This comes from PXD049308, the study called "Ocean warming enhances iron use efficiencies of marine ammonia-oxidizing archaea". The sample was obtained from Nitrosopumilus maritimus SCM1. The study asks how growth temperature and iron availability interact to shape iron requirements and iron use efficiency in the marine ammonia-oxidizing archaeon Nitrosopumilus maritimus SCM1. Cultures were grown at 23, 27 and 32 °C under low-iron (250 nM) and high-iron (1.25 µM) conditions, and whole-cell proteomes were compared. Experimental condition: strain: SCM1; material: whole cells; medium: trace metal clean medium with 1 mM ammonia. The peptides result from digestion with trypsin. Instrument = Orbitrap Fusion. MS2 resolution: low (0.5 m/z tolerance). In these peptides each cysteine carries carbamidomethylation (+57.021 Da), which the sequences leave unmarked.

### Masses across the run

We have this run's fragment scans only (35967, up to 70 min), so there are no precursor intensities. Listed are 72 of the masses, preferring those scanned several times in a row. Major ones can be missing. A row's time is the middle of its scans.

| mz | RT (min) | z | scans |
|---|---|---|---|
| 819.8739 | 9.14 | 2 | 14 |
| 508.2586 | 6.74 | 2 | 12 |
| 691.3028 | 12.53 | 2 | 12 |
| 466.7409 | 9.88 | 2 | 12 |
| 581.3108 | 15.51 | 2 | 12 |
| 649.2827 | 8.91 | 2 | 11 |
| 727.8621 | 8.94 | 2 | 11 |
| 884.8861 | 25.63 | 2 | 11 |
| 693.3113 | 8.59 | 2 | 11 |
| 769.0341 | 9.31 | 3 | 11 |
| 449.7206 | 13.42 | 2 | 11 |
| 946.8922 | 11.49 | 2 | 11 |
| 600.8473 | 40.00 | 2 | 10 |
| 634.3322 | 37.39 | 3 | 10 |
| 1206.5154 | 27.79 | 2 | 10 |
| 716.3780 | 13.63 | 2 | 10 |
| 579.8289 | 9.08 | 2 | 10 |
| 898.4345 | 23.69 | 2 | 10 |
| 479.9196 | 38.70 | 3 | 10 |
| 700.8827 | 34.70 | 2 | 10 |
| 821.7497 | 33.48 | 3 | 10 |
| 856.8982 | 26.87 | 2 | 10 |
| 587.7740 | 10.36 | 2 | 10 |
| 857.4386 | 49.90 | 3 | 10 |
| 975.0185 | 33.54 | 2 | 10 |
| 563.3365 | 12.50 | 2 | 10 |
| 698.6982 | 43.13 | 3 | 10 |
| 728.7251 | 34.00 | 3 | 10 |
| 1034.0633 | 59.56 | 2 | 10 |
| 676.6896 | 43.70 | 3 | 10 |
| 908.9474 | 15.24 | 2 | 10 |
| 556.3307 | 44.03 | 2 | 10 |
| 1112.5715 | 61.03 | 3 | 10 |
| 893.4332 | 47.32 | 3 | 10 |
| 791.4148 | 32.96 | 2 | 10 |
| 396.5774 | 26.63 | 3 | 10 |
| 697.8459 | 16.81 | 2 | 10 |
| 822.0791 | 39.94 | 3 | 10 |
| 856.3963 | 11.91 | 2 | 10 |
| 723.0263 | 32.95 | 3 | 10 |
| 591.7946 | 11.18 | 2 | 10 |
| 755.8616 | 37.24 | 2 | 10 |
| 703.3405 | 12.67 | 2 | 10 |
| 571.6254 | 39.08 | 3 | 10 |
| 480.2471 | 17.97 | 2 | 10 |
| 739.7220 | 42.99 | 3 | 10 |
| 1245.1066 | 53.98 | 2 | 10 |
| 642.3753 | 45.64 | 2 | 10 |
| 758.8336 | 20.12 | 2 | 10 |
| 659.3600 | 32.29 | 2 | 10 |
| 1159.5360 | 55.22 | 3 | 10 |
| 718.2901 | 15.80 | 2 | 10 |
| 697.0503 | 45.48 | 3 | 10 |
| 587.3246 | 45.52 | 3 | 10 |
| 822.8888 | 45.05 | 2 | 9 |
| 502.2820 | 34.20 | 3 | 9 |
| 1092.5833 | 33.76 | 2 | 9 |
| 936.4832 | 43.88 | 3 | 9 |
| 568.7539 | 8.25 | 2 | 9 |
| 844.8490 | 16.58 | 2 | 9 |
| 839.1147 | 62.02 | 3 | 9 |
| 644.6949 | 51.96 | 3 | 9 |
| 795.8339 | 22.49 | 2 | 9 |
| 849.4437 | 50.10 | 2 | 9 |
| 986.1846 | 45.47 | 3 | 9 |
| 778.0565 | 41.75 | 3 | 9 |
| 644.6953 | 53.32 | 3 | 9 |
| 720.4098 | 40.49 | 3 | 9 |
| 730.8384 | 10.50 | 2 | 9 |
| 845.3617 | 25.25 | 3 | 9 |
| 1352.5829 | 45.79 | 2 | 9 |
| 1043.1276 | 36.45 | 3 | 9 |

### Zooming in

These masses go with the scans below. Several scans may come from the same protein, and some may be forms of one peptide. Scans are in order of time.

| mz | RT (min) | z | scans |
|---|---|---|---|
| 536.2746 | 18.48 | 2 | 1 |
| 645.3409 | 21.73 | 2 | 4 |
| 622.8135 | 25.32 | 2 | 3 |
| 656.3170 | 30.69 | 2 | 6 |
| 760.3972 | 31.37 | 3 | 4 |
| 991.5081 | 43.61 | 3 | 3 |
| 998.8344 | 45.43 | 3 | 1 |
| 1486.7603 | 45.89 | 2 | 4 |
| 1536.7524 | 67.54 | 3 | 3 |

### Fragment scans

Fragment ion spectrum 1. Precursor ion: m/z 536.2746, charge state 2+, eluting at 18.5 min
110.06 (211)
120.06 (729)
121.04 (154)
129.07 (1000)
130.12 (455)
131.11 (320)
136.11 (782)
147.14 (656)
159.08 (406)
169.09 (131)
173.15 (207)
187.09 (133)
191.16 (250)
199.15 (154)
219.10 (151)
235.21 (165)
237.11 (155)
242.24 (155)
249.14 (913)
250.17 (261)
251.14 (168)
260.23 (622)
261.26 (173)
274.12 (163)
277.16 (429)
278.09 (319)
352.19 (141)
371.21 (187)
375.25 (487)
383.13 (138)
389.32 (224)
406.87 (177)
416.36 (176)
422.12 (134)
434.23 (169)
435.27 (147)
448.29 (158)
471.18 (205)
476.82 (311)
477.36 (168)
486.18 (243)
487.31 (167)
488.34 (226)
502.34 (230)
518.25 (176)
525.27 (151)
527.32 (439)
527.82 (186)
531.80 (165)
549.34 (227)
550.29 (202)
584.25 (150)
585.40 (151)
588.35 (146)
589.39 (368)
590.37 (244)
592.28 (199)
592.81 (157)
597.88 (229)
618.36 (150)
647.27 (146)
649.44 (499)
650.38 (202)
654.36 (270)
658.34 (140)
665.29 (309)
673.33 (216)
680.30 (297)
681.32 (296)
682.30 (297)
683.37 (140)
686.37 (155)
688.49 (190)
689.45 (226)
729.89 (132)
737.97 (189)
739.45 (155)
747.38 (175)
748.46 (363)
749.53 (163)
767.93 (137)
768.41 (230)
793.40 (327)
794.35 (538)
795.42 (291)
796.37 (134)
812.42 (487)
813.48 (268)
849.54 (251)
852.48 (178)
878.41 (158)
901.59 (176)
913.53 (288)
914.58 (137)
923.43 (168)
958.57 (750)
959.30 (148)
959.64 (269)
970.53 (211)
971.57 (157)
Top hit: TGTYM[+15.9949]IELK [99%]
Source protein: Uncharacterized protein (Nmar_1651, A9A1N2)
Assigned peaks: y1-18 = 129.07, imm. Y = 136.11, y1 = 147.14, b2 = 159.08, y2-18 or b3-18 = 242.24, y2 = 260.23, y3 = 389.32, y4 = 502.34, precursor-18^2 = 527.32, y5 = 649.44, y5+i = 650.38, b6-18 = 665.29, b7-18 = 794.35, y6 = 812.42, y6+i = 813.48, y7 = 913.53, y7+i = 914.58, y8 = 970.53, y8+i = 971.57

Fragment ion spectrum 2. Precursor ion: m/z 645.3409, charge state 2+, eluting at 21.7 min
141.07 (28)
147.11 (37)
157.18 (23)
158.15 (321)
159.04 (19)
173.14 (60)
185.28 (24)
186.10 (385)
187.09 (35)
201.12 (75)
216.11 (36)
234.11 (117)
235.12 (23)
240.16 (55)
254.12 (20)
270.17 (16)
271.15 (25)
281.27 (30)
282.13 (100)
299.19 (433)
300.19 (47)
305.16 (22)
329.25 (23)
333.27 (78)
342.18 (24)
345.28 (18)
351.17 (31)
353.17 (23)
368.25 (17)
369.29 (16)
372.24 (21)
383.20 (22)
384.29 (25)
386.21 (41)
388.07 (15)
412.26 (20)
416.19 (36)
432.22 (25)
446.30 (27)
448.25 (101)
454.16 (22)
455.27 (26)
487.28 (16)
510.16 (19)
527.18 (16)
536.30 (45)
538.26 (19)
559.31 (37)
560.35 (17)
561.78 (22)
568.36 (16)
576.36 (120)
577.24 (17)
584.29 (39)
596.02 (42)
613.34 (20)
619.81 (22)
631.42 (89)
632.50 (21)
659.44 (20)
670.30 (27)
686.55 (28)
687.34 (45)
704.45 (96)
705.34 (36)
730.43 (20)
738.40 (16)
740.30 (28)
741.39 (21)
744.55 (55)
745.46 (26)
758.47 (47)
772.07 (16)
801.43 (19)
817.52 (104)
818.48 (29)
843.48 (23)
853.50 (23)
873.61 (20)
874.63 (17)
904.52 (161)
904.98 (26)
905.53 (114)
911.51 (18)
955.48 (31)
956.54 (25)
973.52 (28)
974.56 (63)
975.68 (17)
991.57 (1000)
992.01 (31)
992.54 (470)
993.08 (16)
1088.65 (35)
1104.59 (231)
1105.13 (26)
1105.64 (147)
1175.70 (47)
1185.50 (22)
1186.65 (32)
Top hit: NAISSLQQDVSK [99%]
Source protein: Uncharacterized protein (Nmar_1651, A9A1N2)
Assigned peaks: y1 = 147.11, a2 = 158.15, b2 = 186.10, y2 = 234.11, a3 = 271.15, b3-18 = 281.27, b3-17 = 282.13, b3 = 299.19, y3 = 333.27, b4-18 = 368.25, b4 = 386.21, y4 = 448.25, b5-18 = 455.27, y5-17 = 559.31, y5-17+i = 560.35, b6-18 = 568.36, y5 = 576.36, y5+i = 577.24, y6-17 = 687.34, y6 = 704.45, y6+i = 705.34, y7 = 817.52, y7+i = 818.48, y8 = 904.52, y9-18 = 973.52, y9-17 = 974.56, y9-17+i = 975.68, y9 = 991.57, y10 = 1104.59, y11 = 1175.70

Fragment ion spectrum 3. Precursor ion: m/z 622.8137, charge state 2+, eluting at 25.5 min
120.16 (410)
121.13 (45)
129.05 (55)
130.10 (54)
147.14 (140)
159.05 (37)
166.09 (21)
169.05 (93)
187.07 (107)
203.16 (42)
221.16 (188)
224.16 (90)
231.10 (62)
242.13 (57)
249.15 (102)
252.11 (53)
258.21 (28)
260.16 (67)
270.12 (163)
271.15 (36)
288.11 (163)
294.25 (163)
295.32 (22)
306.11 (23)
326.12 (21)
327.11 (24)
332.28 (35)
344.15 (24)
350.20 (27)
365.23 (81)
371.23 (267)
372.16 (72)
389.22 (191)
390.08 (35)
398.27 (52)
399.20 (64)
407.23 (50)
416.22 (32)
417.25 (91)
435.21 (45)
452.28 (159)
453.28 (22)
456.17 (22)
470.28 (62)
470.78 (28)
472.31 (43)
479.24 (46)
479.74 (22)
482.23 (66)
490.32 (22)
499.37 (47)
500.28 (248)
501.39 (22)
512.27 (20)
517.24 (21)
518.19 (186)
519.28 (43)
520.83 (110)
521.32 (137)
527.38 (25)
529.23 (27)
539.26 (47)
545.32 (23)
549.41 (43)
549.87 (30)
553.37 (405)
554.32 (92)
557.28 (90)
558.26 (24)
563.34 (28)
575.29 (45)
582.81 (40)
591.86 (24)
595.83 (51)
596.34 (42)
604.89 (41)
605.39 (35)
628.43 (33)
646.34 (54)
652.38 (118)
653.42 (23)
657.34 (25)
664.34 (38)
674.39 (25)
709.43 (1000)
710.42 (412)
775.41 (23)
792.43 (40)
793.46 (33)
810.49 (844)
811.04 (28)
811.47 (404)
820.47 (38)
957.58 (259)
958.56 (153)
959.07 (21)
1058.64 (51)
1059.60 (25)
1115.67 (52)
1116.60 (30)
Top hit: EGTFTGVTSAFK [99%]
Source protein: Uncharacterized protein (Nmar_1651, A9A1N2)
Assigned peaks: imm. F = 120.16, y1 = 147.14, a2 = 159.05, b2-18 = 169.05, b2 = 187.07, a3 = 260.16, b3-18 = 270.12, b3 = 288.11, y2 = 294.25, y3 = 365.23, a4 = 407.23, b4-18 = 417.25, y4 = 452.28, y4+i = 453.28, b5-18 = 518.19, y10-18^2 = 520.83, y5 = 553.37, y5+i = 554.32, b6-18 = 575.29, y6 = 652.38, y6+i = 653.42, a7 = 664.34, b7-18 = 674.39, y7 = 709.43, y7+i = 710.42, b8-18 = 775.41, y8-18 = 792.43, y8 = 810.49, y9 = 957.58, y9+i = 958.56, y10 = 1058.64, y10+i = 1059.60, y11 = 1115.67, y11+i = 1116.60

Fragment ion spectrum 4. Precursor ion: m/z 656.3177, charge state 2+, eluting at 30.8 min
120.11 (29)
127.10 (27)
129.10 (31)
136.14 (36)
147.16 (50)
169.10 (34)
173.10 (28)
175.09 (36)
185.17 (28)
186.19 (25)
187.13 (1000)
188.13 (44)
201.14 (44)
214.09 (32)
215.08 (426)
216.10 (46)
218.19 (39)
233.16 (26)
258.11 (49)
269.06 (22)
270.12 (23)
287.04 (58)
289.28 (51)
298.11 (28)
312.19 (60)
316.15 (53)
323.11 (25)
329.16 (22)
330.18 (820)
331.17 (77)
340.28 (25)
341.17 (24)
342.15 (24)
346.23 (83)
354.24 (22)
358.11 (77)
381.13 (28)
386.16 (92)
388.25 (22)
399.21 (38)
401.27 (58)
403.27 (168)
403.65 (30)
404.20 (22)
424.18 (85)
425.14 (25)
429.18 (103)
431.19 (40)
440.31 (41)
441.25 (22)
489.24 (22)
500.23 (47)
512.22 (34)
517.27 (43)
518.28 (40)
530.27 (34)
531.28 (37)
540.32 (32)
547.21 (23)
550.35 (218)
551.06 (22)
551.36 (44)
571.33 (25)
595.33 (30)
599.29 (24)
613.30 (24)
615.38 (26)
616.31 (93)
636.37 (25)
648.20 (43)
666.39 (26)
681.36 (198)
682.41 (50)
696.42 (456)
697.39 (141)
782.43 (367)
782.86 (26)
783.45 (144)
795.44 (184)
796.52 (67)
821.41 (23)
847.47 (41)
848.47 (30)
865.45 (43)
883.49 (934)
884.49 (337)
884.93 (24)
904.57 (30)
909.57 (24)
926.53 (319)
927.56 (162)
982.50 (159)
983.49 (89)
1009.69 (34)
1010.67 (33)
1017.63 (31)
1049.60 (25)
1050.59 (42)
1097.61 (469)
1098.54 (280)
Top hit: DVDVTTMFGGAAK [99%]
Source protein: Uncharacterized protein (Nmar_1651, A9A1N2)
Assigned peaks: imm. F = 120.11, y1-18 = 129.10, y1 = 147.16, a2 = 187.13, y2-17 = 201.14, b2 = 215.08, y2 = 218.19, y3 = 289.28, b3-18 = 312.19, b3 = 330.18, y4 = 346.23, y5-17 = 386.16, a4 = 401.27, y5 = 403.27, b4 = 429.18, b5-18 = 512.22, b5 = 530.27, y6 = 550.35, b6-18 = 613.30, y7 = 681.36, y7+i = 682.41, y8 = 782.43, y9-18 = 865.45, y9 = 883.49, y9+i = 884.49, b8 = 909.57, y10 = 982.50, y10+i = 983.49, y11 = 1097.61, y11+i = 1098.54

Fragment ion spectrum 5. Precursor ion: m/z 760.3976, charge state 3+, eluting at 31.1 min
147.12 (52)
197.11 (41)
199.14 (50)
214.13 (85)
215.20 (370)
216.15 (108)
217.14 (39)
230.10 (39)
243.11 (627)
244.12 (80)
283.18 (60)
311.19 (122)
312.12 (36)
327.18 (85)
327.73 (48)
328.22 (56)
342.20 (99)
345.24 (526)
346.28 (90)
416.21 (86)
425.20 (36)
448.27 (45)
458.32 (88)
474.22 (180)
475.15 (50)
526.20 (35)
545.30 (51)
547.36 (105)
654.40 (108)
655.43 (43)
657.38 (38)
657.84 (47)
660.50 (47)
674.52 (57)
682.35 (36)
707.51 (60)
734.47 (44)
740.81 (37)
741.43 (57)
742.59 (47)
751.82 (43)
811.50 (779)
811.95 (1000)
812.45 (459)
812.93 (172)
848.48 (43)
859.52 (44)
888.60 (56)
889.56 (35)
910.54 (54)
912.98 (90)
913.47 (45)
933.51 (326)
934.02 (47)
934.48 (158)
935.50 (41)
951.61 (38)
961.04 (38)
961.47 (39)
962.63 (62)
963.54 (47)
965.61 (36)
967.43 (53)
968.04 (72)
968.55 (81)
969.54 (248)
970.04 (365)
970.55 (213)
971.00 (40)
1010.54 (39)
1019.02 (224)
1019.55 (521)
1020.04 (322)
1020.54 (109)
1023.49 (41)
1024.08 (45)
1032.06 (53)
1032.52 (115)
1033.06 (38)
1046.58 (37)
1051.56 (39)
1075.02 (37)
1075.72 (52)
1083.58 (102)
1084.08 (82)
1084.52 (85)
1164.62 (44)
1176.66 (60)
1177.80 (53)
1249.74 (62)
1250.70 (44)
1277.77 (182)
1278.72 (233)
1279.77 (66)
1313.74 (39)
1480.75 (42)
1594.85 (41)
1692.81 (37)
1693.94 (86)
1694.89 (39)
Top hit: IEVNSDPRPGYYFSPVIPTK [99%]
Source protein: Uncharacterized protein (Nmar_1651, A9A1N2)
Assigned peaks: y1 = 147.12, a2 = 215.20, b2 = 243.11, y3-18 = 327.18, y6^2 = 327.73, b3 = 342.20, y3 = 345.24, y4 = 458.32, y6 = 654.40, y6+i = 655.43, y7 = 741.43, y14^2 = 811.50, y8 = 888.60, y8+i = 889.56, b17^2 = 968.04, y17^2 = 969.54, y18^2 = 1019.02, y9 = 1051.56, y19^2 = 1083.58

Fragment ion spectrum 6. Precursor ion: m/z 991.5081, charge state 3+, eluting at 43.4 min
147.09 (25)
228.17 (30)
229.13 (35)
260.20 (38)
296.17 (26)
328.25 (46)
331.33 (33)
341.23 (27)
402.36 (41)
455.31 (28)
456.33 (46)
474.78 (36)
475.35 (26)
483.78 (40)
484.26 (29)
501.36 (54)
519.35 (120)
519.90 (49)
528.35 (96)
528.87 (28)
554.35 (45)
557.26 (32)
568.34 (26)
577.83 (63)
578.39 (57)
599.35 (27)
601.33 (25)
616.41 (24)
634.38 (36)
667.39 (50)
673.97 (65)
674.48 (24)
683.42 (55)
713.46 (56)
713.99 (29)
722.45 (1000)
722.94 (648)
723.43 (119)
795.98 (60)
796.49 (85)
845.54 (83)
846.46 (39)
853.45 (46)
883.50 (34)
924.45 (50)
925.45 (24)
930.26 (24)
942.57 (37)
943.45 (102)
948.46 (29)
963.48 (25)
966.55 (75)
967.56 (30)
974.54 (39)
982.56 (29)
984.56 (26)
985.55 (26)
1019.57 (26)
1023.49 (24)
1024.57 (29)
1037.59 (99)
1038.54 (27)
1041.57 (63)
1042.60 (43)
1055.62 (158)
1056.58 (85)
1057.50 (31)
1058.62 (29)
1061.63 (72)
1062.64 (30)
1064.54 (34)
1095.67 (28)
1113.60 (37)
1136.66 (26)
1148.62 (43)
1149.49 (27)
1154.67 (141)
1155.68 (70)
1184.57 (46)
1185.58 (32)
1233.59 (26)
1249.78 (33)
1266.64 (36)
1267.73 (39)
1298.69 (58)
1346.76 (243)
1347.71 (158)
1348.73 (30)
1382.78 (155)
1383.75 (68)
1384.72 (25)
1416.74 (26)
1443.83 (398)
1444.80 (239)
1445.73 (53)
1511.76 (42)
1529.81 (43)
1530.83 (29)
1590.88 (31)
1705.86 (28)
Top hit: IPIEDVESTAVLDFPPTSSEGTADVAALK [99%]
Source protein: Uncharacterized protein (Nmar_1651, A9A1N2)
Assigned peaks: y2 = 260.20, y3 = 331.33, y4 = 402.36, y5 = 501.36, b10^2 = 528.35, b5 = 568.34, y6 = 616.41, b6 = 667.39, y14^2 = 673.97, y15^2 = 722.45, y16^2 = 795.98, b7 = 796.49, y9 = 845.54, y9+i = 846.46, b8 = 883.50, b9-18 = 966.55, b9-18+i = 967.56, y10 = 974.54, b9 = 984.56, b10-18 = 1037.59, b10-18+i = 1038.54, b10 = 1055.62, b10+i = 1056.58, y11 = 1061.63, y11+i = 1062.64, b11-18 = 1136.66, y12 = 1148.62, y12+i = 1149.49, b11 = 1154.67, b11+i = 1155.68, b12 = 1267.73, y14 = 1346.76, y14+i = 1347.71, b13 = 1382.78, b13+i = 1383.75, y15 = 1443.83, y15+i = 1444.80, b14 = 1529.81, b14+i = 1530.83, y16 = 1590.88, y17 = 1705.86

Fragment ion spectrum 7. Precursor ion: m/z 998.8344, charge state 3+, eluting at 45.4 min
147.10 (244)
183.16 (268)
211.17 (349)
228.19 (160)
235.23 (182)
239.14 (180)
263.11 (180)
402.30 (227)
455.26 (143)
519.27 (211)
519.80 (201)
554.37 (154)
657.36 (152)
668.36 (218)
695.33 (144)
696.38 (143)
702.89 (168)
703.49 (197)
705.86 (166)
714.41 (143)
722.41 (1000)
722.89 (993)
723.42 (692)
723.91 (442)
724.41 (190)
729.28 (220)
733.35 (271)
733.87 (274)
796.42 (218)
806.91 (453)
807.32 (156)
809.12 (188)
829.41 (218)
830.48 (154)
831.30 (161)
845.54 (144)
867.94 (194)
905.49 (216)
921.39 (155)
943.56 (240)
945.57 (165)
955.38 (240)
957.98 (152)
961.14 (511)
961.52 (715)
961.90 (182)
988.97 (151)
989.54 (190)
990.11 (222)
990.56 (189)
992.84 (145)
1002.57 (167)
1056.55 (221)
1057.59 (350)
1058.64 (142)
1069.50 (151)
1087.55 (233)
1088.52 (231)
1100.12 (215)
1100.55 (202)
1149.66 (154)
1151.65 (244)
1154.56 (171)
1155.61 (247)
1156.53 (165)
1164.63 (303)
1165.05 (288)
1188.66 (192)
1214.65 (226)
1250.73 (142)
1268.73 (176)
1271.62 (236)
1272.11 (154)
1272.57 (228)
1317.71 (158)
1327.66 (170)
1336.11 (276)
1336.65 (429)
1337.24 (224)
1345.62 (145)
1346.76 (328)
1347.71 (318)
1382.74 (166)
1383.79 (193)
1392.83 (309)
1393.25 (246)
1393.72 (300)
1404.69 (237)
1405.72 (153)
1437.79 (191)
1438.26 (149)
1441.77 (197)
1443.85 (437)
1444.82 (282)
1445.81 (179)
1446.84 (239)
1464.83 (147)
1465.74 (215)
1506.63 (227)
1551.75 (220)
Top hit: IPIEDVESTAVLDFPPTSSEGTADVAALK and a sodium ion in place of a proton (+21.982 Da), position not fixed by the fragments [40%]
Source protein: Uncharacterized protein (Nmar_1651, A9A1N2), if the peptide is right
Assigned peaks: y1 = 147.10, a2 = 183.16, b2 = 211.17, y4 = 402.30, y15^2 = 722.41, y9 = 845.54, y18^2 = 921.39, y21^2 = 1056.55, y22^2 = 1100.12, b11 or b22^2 = 1154.56, y23^2 = 1164.63, y25^2 = 1271.62, y26^2 = 1336.11, y14 = 1346.76, y14+i = 1347.71, y27^2 = 1392.83, b13 = 1404.69, b13+i = 1405.72, y15 = 1443.85, y15+i = 1444.82, b14 = 1551.75

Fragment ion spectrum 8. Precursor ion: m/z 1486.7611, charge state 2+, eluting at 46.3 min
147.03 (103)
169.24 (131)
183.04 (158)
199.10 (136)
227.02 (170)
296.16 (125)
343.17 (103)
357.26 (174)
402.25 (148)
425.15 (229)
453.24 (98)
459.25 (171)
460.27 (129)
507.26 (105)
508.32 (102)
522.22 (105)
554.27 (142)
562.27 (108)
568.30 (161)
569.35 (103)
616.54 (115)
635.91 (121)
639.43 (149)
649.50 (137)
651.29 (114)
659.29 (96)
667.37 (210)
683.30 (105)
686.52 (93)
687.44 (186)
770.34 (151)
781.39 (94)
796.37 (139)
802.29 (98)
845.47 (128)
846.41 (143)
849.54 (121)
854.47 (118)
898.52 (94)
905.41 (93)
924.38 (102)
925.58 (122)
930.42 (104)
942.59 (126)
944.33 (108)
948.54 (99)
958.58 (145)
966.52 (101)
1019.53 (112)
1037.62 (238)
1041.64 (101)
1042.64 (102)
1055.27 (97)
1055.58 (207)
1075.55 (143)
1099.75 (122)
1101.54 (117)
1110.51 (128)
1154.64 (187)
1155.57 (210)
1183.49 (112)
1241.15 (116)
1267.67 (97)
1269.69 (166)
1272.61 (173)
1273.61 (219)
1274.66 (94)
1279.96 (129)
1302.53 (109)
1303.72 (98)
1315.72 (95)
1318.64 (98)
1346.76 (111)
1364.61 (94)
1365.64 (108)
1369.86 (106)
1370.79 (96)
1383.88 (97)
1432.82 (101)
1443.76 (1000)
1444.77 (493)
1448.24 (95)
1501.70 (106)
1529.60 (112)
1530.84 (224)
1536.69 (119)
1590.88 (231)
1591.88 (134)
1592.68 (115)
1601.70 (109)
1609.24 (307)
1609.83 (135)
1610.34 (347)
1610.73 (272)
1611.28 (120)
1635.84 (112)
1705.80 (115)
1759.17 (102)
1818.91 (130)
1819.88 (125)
Same neutral mass as scan 6, in a different charge state, but 3 min later. The peaks in common include that scan's b11, b12, y4, y6, y9, y14, y15 and y16.
Top hit: IPIEDVESTAVLDFPPTSSEGTADVAALK [99%]
Source protein: Uncharacterized protein (Nmar_1651, A9A1N2)
Assigned peaks: y1 = 147.03, y4 = 402.25, b4 = 453.24, b5 = 568.30, y6 = 616.54, a6 = 639.43, b6 = 667.37, y7 = 687.44, b7 = 796.37, y9 = 845.47, b9-18 = 966.52, b10-18 = 1037.62, b10 = 1055.58, b11 = 1154.64, b12 = 1267.67, y14 = 1346.76, y15 = 1443.76, y15+i = 1444.77, y16 = 1590.88, y16+i = 1591.88, y17 or b16-18 = 1705.80, y18 = 1818.91, y18+i = 1819.88

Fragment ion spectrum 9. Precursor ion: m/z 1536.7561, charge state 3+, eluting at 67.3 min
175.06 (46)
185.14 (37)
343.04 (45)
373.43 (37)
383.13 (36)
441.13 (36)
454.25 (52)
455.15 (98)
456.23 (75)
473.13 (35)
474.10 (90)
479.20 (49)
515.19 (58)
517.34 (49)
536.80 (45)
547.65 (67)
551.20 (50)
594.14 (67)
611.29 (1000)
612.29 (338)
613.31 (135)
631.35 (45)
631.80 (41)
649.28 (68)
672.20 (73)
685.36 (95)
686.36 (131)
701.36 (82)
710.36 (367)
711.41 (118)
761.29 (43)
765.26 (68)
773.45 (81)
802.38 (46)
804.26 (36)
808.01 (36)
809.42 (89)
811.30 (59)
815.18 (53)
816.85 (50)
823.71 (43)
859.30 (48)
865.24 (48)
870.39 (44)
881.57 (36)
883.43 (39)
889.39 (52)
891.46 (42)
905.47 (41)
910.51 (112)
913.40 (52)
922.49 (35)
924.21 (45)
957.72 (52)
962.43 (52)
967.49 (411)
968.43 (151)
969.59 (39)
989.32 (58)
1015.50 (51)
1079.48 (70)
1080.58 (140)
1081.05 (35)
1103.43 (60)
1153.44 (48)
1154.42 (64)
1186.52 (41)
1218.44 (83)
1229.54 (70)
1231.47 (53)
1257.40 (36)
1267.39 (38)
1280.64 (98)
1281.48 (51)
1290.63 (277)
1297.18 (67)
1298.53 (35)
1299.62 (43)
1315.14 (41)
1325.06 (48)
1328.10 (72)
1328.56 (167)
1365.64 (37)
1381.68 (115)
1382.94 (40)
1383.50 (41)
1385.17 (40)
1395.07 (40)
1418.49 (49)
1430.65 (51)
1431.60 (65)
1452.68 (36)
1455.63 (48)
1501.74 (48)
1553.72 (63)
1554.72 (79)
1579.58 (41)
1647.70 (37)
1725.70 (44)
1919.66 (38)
Top hit: none found

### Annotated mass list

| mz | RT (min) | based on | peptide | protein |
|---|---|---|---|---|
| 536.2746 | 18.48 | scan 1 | TGTYM[+15.9949]IELK | Uncharacterized protein (A9A1N2) |
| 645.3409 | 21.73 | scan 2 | NAISSLQQDVSK | Uncharacterized protein (A9A1N2) |
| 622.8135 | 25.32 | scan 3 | EGTFTGVTSAFK | Uncharacterized protein (A9A1N2) |
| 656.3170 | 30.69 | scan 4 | DVDVTTMFGGAAK | Uncharacterized protein (A9A1N2) |
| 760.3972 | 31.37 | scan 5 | IEVNSDPRPGYYFSPVIPTK | Uncharacterized protein (A9A1N2) |
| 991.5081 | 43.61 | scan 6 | IPIEDVESTAVLDFPPTSSEGTADVAALK | Uncharacterized protein (A9A1N2) |
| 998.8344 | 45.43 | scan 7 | IPIEDVESTAVLDFPPTSSEGTADVAALK with a sodium ion in place of a proton (+21.982 Da) (unlocalised) (only a guess) | Uncharacterized protein (A9A1N2), if the peptide is right |
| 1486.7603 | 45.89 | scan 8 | IPIEDVESTAVLDFPPTSSEGTADVAALK | Uncharacterized protein (A9A1N2) |
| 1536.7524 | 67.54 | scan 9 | unassigned | - |

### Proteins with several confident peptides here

- Scans 1, 2, 3, 4, 5, 6 and 8: 6 peptides of Uncharacterized protein (Nmar_1651, A9A1N2). These scans cover residues 83-107, 109-137 and 149-189 of its 230 residues. Scan 7 may belong here too.